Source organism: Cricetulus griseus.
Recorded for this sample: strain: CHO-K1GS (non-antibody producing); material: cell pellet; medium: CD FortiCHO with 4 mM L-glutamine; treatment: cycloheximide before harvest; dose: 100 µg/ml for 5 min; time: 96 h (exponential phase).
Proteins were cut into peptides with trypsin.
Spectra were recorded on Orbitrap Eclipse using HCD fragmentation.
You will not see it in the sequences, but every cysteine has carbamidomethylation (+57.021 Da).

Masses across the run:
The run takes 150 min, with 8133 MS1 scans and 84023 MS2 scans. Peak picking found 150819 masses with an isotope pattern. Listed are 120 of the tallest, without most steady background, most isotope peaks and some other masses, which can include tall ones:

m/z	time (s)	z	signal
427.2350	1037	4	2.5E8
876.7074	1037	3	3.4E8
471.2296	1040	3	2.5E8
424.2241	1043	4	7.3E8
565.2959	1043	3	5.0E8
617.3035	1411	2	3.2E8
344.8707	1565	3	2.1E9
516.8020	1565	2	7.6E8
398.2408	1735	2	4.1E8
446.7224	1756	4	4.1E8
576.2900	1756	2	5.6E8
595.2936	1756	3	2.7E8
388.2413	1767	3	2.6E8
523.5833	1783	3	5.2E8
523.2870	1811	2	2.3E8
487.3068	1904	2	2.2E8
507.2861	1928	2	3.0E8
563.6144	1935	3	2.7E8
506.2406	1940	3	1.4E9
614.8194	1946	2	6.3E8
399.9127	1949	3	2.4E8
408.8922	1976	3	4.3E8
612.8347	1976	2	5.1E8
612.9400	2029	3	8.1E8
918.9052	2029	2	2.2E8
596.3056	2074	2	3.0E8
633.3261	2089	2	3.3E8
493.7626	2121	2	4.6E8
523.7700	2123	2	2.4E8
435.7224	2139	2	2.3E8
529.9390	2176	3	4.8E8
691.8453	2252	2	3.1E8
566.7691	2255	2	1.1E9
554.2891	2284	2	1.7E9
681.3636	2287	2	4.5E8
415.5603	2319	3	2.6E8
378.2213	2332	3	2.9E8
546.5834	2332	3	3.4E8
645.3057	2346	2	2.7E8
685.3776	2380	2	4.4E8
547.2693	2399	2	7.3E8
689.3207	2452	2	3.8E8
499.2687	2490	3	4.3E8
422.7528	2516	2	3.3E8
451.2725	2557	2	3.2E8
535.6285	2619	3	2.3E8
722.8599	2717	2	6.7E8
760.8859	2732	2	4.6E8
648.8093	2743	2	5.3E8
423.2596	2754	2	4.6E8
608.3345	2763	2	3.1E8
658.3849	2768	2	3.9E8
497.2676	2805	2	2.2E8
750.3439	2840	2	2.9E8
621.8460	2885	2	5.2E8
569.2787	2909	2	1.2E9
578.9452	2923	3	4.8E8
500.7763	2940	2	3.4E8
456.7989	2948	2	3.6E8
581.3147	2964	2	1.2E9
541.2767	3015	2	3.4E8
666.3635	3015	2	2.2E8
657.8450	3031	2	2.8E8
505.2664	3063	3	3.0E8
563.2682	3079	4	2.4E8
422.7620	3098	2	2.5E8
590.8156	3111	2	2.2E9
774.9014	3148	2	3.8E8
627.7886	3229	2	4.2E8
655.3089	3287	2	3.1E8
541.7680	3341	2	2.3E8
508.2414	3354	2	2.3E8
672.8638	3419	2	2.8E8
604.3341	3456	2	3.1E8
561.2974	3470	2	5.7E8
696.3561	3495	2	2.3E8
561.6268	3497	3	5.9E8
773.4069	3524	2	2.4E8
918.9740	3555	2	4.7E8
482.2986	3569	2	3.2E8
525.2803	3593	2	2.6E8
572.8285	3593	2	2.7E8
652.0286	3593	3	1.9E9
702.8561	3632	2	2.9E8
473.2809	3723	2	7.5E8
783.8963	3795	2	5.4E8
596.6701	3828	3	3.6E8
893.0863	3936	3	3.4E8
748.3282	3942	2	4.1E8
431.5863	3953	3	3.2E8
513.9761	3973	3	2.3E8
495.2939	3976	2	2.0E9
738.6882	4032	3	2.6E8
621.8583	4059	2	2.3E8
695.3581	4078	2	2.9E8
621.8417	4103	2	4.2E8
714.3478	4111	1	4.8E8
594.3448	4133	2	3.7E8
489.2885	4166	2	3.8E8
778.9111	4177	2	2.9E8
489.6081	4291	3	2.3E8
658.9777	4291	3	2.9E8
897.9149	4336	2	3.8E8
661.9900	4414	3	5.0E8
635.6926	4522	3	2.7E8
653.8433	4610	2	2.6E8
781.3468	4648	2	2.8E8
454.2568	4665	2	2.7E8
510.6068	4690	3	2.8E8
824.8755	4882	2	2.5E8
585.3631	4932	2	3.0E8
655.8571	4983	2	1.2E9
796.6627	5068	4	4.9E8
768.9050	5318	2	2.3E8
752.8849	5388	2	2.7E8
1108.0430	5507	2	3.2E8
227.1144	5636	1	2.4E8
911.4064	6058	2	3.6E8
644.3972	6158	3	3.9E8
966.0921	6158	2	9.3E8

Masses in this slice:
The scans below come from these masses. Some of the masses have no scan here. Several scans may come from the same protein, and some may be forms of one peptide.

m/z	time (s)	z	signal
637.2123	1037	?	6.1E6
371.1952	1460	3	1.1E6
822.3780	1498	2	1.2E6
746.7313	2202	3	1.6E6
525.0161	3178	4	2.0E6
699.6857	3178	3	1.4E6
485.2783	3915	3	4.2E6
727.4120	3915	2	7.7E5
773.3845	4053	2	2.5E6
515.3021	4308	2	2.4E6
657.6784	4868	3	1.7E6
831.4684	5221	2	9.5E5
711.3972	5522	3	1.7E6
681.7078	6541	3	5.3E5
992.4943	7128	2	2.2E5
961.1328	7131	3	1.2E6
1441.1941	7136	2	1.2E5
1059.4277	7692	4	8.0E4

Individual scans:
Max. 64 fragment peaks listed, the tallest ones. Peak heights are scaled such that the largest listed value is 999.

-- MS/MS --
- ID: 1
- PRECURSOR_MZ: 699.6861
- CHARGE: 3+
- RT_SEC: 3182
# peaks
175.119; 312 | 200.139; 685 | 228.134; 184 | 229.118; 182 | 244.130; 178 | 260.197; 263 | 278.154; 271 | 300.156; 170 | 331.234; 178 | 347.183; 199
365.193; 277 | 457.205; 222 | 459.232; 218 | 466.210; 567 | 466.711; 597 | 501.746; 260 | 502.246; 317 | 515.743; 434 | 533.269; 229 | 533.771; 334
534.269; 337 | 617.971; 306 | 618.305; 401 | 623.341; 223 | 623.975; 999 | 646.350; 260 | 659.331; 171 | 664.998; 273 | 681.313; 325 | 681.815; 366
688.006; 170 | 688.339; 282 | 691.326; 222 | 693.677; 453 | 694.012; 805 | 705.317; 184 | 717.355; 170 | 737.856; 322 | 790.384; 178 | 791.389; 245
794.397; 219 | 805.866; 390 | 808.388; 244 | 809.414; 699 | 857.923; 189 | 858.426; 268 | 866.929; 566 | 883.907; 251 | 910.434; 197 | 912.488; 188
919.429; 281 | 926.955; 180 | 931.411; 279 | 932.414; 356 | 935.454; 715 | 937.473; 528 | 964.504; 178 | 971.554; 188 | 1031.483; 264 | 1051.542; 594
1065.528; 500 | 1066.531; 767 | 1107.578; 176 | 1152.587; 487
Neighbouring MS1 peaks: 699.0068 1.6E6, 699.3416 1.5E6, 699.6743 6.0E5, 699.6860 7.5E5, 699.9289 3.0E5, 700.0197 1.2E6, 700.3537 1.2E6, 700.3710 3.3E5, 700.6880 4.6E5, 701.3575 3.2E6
Interpretation: NLHDALSGHTSNNIYEAIK
Probability: 99%
Explained peaks: 260.197 is y2, 331.234 is y3, 623.341 is y5, 964.504 is y8, 1051.542 is y9, 1152.587 is y10, 717.355 is y13++, 809.414 is y15++, 866.929 is y16++, 935.454 is y17++, 623.975 is y17+++, 228.134 is b2, 365.193 is b3, 808.388 is b8, 681.313 is b13++, 737.856 is b14++, 883.907 is b16++, 919.429 is b17++, 857.923 is y16-H2O++, 347.183 is b3-H2O, 790.384 is b8-H2O, 200.139 is a2, 693.677 is p-H2O+++, 694.012 is p-NH3+++, 300.156 is int DAL, 681.815 is b13++ isotope, 858.426 is y16-H2O++ isotope

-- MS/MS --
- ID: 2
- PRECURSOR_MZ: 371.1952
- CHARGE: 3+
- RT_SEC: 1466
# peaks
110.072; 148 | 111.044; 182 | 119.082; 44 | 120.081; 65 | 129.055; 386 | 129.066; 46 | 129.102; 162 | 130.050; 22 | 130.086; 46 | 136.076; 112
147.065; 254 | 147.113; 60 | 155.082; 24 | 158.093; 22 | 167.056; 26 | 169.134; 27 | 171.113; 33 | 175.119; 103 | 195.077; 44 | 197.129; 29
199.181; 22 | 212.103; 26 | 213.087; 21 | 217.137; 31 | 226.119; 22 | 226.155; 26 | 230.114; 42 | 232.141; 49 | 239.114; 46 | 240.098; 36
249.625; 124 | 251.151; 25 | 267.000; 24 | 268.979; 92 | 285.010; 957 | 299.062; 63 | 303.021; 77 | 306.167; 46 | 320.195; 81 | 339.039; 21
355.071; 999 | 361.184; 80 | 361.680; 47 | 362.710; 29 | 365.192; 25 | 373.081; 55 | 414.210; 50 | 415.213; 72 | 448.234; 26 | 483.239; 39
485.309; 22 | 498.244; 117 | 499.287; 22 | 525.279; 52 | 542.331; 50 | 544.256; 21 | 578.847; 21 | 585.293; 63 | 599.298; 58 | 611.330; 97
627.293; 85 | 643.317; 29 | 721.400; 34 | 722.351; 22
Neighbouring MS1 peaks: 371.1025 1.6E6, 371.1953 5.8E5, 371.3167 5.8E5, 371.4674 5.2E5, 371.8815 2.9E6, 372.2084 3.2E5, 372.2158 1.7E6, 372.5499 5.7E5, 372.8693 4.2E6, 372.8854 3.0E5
Interpretation: QQMLLHEGR
Probability: 99%
Explained peaks: 175.119 is y1, 232.141 is y2, 361.184 is y3, 498.244 is y4, 249.625 is y4++, 611.330 is y5, 306.167 is y5++, 362.710 is y6++, 158.093 is y1-NH3, 239.114 is b2-H2O, 240.098 is b2-NH3, 483.239 is b4-H2O, 365.192 is p-H2O+++, 110.072 is H immonium

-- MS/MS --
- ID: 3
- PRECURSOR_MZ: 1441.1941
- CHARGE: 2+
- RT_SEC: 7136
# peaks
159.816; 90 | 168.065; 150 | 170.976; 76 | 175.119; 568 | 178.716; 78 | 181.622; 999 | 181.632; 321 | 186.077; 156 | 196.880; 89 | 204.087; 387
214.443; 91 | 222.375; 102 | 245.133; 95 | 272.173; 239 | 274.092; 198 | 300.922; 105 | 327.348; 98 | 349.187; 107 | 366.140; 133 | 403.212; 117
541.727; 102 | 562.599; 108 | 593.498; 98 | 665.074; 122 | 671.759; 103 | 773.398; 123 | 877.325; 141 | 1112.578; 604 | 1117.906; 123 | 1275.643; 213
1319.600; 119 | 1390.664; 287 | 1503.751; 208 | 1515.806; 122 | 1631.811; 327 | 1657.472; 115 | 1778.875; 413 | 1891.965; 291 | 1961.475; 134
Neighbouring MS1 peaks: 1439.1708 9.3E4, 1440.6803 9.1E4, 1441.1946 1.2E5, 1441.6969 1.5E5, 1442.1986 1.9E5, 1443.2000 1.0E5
Interpretation: DTEMGQQSLLFQIDYPEIAEGIMPR
Probability: 99%
Explained peaks: 175.119 is y1, 272.173 is y2, 403.212 is y3, 773.398 is y7, 1112.578 is y10, 1275.643 is y11, 1390.664 is y12, 1503.751 is y13, 1631.811 is y14, 1778.875 is y15, 1891.965 is y16, 245.133 is int IM

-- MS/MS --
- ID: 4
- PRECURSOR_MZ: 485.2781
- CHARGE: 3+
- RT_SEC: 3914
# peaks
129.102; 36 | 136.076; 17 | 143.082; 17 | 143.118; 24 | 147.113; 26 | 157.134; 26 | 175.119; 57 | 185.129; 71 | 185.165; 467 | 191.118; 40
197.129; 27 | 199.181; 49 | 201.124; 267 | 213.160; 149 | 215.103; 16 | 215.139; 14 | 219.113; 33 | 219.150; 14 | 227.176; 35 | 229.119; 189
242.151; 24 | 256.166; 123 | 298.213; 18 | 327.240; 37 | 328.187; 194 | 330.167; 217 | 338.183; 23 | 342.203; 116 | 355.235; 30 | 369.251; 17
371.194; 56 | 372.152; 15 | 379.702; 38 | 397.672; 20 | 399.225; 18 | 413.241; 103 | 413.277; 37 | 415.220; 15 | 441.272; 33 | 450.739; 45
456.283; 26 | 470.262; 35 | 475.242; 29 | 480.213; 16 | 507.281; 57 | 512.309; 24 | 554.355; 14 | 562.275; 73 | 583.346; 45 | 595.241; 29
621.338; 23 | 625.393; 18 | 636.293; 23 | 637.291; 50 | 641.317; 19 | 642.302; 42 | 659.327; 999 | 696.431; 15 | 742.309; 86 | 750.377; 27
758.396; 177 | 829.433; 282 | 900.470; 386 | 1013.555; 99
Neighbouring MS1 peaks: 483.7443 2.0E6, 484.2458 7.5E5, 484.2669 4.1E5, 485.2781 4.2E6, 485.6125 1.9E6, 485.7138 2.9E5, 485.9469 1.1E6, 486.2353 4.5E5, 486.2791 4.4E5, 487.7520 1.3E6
Interpretation: LVDIIAAVPSHYR
Probability: 99%
Explained peaks: 175.119 is y1, 338.183 is y2, 475.242 is y3, 562.275 is y4, 659.327 is y5, 330.167 is y5++, 758.396 is y6, 379.702 is y6++, 829.433 is y7, 415.220 is y7++, 900.470 is y8, 450.739 is y8++, 1013.555 is y9, 507.281 is y9++, 621.338 is y11++, 213.160 is b2, 328.187 is b3, 441.272 is b4, 554.355 is b5, 625.393 is b6, 696.431 is b7, 641.317 is y5-H2O, 642.302 is y5-NH3, 185.165 is a2, 413.277 is a4, 143.082 is int AA, 157.134 is int IA-CO, 185.129 is int IA, 197.129 is int VP, 199.181 is int II-CO, 201.124 is int DI-CO, 215.103 is int VD, 227.176 is int II, 229.119 is int DI, 242.151 is int AAV, 256.166 is int IAA, 298.213 is int IIA, 342.203 is int DII, 355.235 is int IAAV, 369.251 is int IIAA, 413.241 is int DIIA, 136.076 is Y immonium

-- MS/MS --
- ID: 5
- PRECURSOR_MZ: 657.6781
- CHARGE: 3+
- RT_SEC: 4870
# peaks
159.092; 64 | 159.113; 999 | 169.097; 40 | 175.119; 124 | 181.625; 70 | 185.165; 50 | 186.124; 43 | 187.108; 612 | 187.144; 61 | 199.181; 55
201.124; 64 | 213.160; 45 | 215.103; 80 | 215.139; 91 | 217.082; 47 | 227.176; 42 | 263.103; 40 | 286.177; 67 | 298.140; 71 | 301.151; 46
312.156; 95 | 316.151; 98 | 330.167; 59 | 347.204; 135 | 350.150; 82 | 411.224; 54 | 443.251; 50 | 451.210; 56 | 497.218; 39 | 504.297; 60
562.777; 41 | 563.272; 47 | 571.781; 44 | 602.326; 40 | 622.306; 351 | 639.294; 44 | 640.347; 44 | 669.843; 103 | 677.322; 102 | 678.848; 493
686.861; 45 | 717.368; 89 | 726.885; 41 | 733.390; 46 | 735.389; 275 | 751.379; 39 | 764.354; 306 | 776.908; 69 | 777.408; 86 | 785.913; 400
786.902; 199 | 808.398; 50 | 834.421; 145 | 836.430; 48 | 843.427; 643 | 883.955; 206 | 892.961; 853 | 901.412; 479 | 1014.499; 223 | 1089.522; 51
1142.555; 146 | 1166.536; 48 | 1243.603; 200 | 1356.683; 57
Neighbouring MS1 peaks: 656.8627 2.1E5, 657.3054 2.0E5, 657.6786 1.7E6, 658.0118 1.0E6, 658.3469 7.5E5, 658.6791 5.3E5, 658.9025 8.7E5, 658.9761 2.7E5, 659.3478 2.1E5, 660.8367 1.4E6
Interpretation: SVVDTLLTQLHSSQDTAR
Probability: 99%
Explained peaks: 175.119 is y1, 347.204 is y3, 677.322 is y6, 764.354 is y7, 901.412 is y8, 451.210 is y8++, 1014.499 is y9, 1142.555 is y10, 571.781 is y10++, 1243.603 is y11, 622.306 is y11++, 1356.683 is y12, 678.848 is y12++, 735.389 is y13++, 785.913 is y14++, 843.427 is y15++, 892.961 is y16++, 187.108 is b2, 286.177 is b3, 562.777 is y10-H2O++, 563.272 is y10-NH3++, 669.843 is y12-H2O++, 776.908 is y14-H2O++, 834.421 is y15-H2O++, 883.955 is y16-H2O++, 169.097 is b2-H2O, 159.113 is a2, 187.144 is int TL-CO, 199.181 is int LL-CO, 215.103 is int VD, 215.139 is int TL, 217.082 is int DT, 227.176 is int LL, 298.140 is int VDT-H2O, 312.156 is int DTL-H2O, 316.151 is int VDT, 330.167 is int DTL, 443.251 is int DTLL, 777.408 is y14-H2O++ isotope

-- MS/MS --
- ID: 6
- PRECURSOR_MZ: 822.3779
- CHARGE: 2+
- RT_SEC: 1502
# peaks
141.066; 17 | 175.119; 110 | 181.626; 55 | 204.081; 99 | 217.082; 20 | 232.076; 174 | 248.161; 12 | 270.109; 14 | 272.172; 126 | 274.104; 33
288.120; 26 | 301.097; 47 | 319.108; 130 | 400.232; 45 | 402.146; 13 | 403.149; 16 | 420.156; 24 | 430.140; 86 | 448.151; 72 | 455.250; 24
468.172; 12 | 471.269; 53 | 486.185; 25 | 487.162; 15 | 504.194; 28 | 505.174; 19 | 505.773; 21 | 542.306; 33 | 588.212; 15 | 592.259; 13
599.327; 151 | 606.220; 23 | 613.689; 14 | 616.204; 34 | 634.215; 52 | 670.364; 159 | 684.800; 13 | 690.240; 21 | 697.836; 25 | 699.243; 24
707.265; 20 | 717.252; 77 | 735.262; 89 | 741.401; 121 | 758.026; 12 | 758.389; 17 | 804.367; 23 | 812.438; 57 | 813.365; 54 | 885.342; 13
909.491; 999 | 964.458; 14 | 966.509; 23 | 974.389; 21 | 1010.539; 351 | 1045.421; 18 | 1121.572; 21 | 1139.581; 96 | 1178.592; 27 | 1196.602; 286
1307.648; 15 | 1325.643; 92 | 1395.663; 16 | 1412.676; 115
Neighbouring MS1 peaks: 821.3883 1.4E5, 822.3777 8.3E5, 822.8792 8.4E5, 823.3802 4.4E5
Interpretation: CASEGETPAAAGAAQPR
Probability: 99%
Explained peaks: 175.119 is y1, 272.172 is y2, 400.232 is y3, 471.269 is y4, 542.306 is y5, 599.327 is y6, 670.364 is y7, 741.401 is y8, 812.438 is y9, 909.491 is y10, 455.250 is y10++, 1010.539 is y11, 505.773 is y11++, 1139.581 is y12, 1196.602 is y13, 1325.643 is y14, 1412.676 is y15, 232.076 is b2, 319.108 is b3, 448.151 is b4, 505.174 is b5, 634.215 is b6, 735.262 is b7, 974.389 is b10, 1045.421 is b11, 1121.572 is y12-H2O, 1178.592 is y13-H2O, 1395.663 is y15-NH3, 697.836 is y15-H2O++, 301.097 is b3-H2O, 430.140 is b4-H2O, 487.162 is b5-H2O, 616.204 is b6-H2O, 717.252 is b7-H2O, 885.342 is b9-H2O, 204.081 is a2, 420.156 is a4, 606.220 is a6, 707.265 is a7, 813.365 is p-H2O++, 217.082 is int SE, 270.109 is int ASE-H2O, 274.104 is int SEG, 288.120 is int ASE, 403.149 is int SEGE

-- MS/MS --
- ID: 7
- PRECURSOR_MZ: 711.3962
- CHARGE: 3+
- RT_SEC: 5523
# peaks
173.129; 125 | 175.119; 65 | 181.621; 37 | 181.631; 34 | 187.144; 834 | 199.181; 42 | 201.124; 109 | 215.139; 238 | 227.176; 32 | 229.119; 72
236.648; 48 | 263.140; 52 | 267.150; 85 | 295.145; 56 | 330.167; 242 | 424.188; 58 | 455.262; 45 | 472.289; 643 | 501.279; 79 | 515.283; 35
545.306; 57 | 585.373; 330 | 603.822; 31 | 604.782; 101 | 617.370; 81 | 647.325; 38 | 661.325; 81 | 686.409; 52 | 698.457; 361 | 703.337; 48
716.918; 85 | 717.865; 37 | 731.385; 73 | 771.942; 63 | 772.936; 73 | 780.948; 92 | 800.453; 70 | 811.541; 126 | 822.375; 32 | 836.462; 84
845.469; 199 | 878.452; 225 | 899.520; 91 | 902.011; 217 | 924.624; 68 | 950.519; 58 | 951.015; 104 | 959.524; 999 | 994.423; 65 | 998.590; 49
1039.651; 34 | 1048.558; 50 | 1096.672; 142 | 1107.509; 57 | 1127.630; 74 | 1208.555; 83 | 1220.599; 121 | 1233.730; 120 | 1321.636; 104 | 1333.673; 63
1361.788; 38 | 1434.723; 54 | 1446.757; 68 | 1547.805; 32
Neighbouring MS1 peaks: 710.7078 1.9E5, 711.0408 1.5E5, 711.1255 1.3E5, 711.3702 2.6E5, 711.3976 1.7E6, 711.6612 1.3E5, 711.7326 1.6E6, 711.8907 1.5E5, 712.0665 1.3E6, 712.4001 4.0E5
Interpretation: TLDLEQAQHGDLLLLPSLR
Probability: 99%
Explained peaks: 175.119 is y1, 472.289 is y4, 236.648 is y4++, 585.373 is y5, 698.457 is y6, 811.541 is y7, 924.624 is y8, 1039.651 is y9, 1096.672 is y10, 1233.730 is y11, 617.370 is y11++, 1361.788 is y12, 716.918 is y13++, 780.948 is y14++, 845.469 is y15++, 902.011 is y16++, 959.524 is y17++, 215.139 is b2, 330.167 is b3, 1208.555 is b11, 604.782 is b11++, 1321.636 is b12, 661.325 is b12++, 1434.723 is b13, 717.865 is b13++, 1547.805 is b14, 455.262 is y4-NH3, 771.942 is y14-H2O++, 836.462 is y15-H2O++, 950.519 is y17-H2O++, 951.015 is y17-NH3++, 187.144 is a2, 199.181 is int LL-CO, 227.176 is int LL, 229.119 is int LD
Another precursor seems to contribute: SLGDGIFWIQER [z=2] - 201.124 is b2, 545.306 is y4, 731.385 is y5, 878.452 is y6, 1048.558 is y8, 1220.599 is y10

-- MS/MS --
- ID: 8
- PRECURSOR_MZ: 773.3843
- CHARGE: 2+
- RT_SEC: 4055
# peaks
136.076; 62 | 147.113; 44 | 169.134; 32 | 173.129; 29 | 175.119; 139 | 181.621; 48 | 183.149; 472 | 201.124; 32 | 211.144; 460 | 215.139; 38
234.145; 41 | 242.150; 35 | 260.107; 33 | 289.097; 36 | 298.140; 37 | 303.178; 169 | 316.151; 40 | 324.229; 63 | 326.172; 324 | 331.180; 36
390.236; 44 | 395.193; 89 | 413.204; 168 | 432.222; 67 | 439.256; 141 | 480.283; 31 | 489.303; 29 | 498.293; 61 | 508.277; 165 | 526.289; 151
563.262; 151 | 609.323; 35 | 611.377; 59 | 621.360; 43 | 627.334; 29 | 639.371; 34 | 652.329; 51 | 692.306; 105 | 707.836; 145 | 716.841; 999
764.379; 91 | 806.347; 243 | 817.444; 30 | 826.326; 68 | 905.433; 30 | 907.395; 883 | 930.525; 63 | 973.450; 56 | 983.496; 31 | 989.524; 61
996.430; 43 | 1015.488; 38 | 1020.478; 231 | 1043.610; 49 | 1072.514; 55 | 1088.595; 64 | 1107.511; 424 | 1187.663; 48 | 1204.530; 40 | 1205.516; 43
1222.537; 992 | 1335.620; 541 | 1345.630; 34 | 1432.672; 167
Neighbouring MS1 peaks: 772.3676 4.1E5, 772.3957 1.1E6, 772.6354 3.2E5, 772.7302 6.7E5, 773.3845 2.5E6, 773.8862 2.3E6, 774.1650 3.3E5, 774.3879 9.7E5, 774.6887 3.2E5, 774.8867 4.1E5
Interpretation: IPIDSITNEMEQR
Probability: 99%
Explained peaks: 175.119 is y1, 303.178 is y2, 432.222 is y3, 563.262 is y4, 692.306 is y5, 806.347 is y6, 907.395 is y7, 1020.478 is y8, 1107.511 is y9, 1222.537 is y10, 1335.620 is y11, 1432.672 is y12, 716.841 is y12++, 211.144 is b2, 324.229 is b3, 439.256 is b4, 526.289 is b5, 639.371 is b6, 983.496 is b9, 1204.530 is y10-H2O, 1205.516 is y10-NH3, 707.836 is y12-H2O++, 508.277 is b5-H2O, 621.360 is b6-H2O, 183.149 is a2, 498.293 is a5, 611.377 is a6, 764.379 is p-H2O++, 173.129 is int SI-CO, 201.124 is int SI, 215.139 is int IT, 298.140 is int IDS-H2O, 316.151 is int IDS, 326.172 is int PID, 413.204 is int PIDS, 627.334 is int PIDSIT

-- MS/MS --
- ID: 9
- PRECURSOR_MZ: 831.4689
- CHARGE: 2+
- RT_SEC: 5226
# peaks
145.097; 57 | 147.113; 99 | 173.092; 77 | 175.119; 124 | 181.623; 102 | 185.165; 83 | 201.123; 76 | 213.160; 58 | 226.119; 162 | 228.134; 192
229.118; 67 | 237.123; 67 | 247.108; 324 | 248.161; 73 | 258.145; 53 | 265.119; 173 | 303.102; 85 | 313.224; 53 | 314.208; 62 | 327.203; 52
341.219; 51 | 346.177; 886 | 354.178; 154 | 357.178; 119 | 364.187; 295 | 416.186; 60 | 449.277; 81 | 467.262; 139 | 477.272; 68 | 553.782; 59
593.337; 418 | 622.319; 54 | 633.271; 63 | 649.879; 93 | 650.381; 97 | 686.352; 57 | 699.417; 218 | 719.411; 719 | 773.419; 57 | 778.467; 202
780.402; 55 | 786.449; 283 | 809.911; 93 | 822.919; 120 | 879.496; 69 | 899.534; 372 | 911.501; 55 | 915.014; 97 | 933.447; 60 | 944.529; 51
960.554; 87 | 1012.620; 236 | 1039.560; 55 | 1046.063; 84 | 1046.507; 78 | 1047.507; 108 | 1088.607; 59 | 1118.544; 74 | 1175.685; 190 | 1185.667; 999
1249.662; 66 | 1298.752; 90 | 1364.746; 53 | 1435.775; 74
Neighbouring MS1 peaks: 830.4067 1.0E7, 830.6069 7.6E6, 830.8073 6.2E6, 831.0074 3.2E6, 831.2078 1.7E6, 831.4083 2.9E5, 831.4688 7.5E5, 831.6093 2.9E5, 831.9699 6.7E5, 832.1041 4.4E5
Interpretation: YTVLPQQIPSFLQK
Probability: 99%
Explained peaks: 147.113 is y1, 719.411 is y6, 960.554 is y8, 1088.607 is y9, 1185.667 is y10, 593.337 is y10++, 1298.752 is y11, 649.879 is y11++, 699.417 is y12++, 265.119 is b2, 364.187 is b3, 477.272 is b4, 258.145 is y2-NH3, 247.108 is b2-H2O, 346.177 is b3-H2O, 237.123 is a2, 449.277 is a4, 185.165 is int VL-CO, 201.123 is int TV, 213.160 is int VL, 226.119 is int PQ, 314.208 is int TVL, 354.178 is int PQQ, 467.262 is int LPQQ, 650.381 is y11++ isotope

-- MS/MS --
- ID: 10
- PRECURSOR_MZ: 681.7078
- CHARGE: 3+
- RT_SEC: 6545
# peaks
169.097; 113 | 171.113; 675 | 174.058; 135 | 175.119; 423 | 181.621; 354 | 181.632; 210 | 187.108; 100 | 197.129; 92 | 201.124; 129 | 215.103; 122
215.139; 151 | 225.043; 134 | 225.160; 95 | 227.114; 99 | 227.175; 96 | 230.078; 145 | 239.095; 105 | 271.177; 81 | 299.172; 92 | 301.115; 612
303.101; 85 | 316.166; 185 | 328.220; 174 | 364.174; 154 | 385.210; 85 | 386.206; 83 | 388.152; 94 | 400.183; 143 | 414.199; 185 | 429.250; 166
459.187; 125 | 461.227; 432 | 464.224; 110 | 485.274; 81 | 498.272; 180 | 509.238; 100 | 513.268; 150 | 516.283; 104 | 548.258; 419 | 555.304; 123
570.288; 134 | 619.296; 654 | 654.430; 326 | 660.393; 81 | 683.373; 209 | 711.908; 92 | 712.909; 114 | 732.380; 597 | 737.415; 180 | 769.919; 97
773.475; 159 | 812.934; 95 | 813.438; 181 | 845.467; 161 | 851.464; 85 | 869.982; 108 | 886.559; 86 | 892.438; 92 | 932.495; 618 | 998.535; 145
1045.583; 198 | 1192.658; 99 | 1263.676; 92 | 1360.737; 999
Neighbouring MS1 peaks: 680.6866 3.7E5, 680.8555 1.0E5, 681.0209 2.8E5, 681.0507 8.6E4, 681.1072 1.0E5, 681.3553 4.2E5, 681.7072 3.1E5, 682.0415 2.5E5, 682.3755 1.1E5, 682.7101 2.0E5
Interpretation: unknown

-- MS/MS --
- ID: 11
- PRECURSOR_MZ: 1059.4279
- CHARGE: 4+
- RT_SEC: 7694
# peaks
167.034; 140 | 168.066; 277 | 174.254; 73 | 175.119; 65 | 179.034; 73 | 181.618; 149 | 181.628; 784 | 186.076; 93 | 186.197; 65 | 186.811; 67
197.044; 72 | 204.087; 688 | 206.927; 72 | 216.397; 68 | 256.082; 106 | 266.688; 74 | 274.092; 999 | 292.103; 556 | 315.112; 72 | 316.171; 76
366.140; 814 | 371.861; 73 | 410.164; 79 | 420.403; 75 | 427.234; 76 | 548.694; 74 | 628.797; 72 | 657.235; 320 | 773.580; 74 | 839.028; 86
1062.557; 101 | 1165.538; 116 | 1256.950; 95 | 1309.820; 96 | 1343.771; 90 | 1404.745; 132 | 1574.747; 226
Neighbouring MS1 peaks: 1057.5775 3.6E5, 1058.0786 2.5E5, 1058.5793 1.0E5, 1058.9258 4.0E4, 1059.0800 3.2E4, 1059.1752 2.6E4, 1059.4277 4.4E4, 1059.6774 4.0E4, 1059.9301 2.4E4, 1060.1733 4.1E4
Interpretation: no reliable match

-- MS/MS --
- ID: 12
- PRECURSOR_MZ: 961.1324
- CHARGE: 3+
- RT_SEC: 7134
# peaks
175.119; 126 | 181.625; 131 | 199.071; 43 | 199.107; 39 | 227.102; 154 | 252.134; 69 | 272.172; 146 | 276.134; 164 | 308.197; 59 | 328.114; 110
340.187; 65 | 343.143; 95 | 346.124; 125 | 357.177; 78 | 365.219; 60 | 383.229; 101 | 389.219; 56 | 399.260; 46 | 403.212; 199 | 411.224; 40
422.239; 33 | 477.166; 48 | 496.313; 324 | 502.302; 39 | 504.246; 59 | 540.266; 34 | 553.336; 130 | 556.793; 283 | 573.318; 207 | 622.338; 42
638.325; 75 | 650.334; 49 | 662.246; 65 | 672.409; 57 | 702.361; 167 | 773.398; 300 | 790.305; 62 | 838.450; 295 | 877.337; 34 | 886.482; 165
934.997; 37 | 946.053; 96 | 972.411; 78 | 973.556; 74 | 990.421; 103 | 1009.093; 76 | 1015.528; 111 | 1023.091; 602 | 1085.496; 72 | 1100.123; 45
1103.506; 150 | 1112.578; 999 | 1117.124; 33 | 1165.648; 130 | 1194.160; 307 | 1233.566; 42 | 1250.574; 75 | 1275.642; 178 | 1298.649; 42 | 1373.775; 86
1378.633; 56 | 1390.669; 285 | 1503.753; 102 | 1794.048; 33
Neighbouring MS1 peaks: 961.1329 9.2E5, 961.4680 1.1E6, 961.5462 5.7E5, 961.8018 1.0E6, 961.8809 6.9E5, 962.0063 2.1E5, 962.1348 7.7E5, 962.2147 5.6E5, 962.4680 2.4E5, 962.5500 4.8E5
Same neutral mass as scan 3, at another charge and at about the same time. The peaks in common include that scan's y1, y2, y3, y7, y10, y11, y12 and y13.
Interpretation: DTEMGQQSLLFQIDYPEIAEGIMPR
Probability: 99%
Explained peaks: 175.119 is y1, 272.172 is y2, 403.212 is y3, 573.318 is y5, 702.361 is y6, 773.398 is y7, 886.482 is y8, 1015.528 is y9, 1112.578 is y10, 556.793 is y10++, 1275.642 is y11, 638.325 is y11++, 1390.669 is y12, 1503.753 is y13, 346.124 is b3, 477.166 is b4, 662.246 is b6, 790.305 is b7, 877.337 is b8, 990.421 is b9, 1103.506 is b10, 1250.574 is b11, 1378.633 is b12, 199.071 is b2-H2O, 328.114 is b3-H2O, 972.411 is b9-H2O, 1085.496 is b10-H2O, 199.107 is int PE-CO, 227.102 is int PE, 276.134 is int FQ, 340.187 is int PEI, 357.177 is int QID, 389.219 is int LFQ, 411.224 is int PEIA, 502.302 is int LLFQ, 504.246 is int FQID, 540.266 is int PEIAE

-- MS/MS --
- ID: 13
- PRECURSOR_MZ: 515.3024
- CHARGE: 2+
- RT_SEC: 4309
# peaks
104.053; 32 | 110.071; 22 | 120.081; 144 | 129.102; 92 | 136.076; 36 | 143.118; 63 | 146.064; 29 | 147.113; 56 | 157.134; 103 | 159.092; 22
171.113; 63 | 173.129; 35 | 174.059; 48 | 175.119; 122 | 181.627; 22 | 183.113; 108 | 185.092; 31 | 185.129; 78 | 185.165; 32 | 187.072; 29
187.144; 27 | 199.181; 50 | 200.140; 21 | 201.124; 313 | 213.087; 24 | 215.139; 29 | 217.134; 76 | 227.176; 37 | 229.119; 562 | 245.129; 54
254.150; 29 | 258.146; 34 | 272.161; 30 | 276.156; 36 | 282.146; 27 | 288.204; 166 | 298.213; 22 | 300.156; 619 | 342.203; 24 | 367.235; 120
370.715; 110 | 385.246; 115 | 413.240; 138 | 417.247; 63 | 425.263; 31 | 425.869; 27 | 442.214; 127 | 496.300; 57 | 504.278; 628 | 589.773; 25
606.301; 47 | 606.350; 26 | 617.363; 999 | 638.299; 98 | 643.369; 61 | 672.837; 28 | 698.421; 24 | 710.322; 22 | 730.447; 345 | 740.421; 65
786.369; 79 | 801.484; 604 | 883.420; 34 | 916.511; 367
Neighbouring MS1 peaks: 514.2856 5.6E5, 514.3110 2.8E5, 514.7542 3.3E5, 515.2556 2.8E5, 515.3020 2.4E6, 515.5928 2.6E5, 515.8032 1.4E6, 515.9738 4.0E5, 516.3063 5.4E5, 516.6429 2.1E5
Interpretation: LDALLSELR
Probability: 99%
Explained peaks: 175.119 is y1, 288.204 is y2, 417.247 is y3, 504.278 is y4, 617.363 is y5, 730.447 is y6, 801.484 is y7, 916.511 is y8, 229.119 is b2, 300.156 is b3, 413.240 is b4, 282.146 is b3-H2O, 201.124 is a2, 272.161 is a3, 385.246 is a4, 157.134 is int AL-CO, 185.129 is int AL, 187.072 is int DA, 199.181 is int LL-CO, 227.176 is int LL, 298.213 is int ALL

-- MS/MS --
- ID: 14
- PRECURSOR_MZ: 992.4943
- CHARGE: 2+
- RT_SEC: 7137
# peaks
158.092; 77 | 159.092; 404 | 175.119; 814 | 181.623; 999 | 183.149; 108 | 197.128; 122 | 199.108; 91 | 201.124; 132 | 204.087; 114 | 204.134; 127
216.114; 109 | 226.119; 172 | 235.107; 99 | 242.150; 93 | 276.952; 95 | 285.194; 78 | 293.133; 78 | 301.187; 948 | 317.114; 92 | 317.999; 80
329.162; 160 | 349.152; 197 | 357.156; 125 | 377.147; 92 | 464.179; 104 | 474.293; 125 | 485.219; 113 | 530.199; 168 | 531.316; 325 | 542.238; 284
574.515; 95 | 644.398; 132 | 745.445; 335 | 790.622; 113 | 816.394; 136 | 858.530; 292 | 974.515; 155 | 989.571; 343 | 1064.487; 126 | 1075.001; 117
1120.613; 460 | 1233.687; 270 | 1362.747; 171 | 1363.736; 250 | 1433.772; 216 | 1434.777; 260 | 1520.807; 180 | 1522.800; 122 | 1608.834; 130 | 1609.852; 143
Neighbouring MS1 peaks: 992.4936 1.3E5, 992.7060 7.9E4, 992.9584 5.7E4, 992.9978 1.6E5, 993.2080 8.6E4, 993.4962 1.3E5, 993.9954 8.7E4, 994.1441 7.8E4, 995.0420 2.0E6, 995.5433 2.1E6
Interpretation: GGDFSSAELMMLTIGDVIK
Probability: 99%
Explained peaks: 474.293 is y4, 531.316 is y5, 644.398 is y6, 745.445 is y7, 858.530 is y8, 989.571 is y9, 1120.613 is y10, 1233.687 is y11, 1362.747 is y12, 1433.772 is y13, 1520.807 is y14, 377.147 is b4, 464.179 is b5, 349.152 is a4, 1434.777 is y13 isotope

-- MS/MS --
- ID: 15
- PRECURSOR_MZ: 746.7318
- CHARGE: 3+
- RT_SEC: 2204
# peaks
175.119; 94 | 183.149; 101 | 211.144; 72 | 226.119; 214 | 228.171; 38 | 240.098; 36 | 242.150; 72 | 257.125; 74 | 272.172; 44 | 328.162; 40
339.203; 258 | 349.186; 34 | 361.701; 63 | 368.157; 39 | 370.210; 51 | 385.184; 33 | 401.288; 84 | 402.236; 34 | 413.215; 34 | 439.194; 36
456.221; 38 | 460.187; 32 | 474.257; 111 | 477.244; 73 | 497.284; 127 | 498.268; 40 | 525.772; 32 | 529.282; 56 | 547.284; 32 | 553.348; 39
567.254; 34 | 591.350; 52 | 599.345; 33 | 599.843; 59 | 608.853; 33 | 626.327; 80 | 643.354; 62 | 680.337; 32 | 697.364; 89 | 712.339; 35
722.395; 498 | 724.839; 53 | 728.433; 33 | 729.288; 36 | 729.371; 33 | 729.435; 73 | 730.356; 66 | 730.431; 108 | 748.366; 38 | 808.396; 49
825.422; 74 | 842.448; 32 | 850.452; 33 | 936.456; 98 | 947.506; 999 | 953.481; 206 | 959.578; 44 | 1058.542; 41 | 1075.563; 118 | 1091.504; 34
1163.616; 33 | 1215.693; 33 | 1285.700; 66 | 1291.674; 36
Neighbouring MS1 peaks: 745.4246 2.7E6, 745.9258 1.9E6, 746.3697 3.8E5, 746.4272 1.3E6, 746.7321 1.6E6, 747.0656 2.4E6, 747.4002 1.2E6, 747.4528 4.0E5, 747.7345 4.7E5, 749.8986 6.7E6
Interpretation: LQQQQAQQPLQPQPQPQPR
Probability: 99%
Explained peaks: 175.119 is y1, 272.172 is y2, 497.284 is y4, 722.395 is y6, 361.701 is y6++, 850.452 is y7, 947.506 is y8, 474.257 is y8++, 1075.563 is y9, 1285.700 is y11, 643.354 is y11++, 242.150 is b2, 370.210 is b3, 498.268 is b4, 626.327 is b5, 697.364 is b6, 825.422 is b7, 953.481 is b8, 1163.616 is b10, 1291.674 is b11, 1058.542 is y9-NH3, 680.337 is b6-NH3, 808.396 is b7-NH3, 936.456 is b8-NH3, 183.149 is int PL-CO, 211.144 is int PL, 226.119 is int QP, 257.125 is int QQ, 328.162 is int QQA, 339.203 is int QPL, 385.184 is int QQQ, 456.221 is int QQQA

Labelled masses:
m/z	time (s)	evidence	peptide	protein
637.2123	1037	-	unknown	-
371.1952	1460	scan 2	QQMLLHEGR	B3galt6
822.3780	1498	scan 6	CASEGETPAAAGAAQPR	B3galt6
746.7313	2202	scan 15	LQQQQAQQPLQPQPQPQPR	Ints7
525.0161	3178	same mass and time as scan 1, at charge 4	NLHDALSGHTSNNIYEAIK	Elp3
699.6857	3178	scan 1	NLHDALSGHTSNNIYEAIK	Elp3
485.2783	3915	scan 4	LVDIIAAVPSHYR	Elp3
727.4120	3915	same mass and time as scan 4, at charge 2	LVDIIAAVPSHYR	Elp3
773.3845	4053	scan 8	IPIDSITNEMEQR	Ints7
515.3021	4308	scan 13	LDALLSELR	a variant or close relative of B3galt6
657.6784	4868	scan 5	SVVDTLLTQLHSSQDTAR	Ints7
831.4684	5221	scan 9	YTVLPQQIPSFLQK	Tubgcp2
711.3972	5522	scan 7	TLDLEQAQHGDLLLLPSLR	B3galt6
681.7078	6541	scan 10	unknown	-
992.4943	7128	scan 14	GGDFSSAELMMLTIGDVIK	Elp3
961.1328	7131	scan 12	DTEMGQQSLLFQIDYPEIAEGIMPR	Splicing factor 3A subunit 2 (G3HFB4)
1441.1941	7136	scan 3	DTEMGQQSLLFQIDYPEIAEGIMPR	Splicing factor 3A subunit 2 (G3HFB4)
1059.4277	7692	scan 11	unknown	-

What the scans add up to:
- Scans 1, 4 and 14: 3 peptides of Elongator complex protein 3 (Elp3, G3I6L2). These scans cover residues 15-33, 66-78 and 197-215 of its 556 residues.
- Scans 2, 6, 7 and 13: 4 peptides of Hexosyltransferase (B3galt6, A0A061IHN4) or of its close relatives.
- Scans 5, 8 and 15: 3 peptides of Integrator complex subunit 7 (Ints7, A0A8C2MPY9). These scans cover residues 429-446, 868-880 and 941-959 of its 965 residues.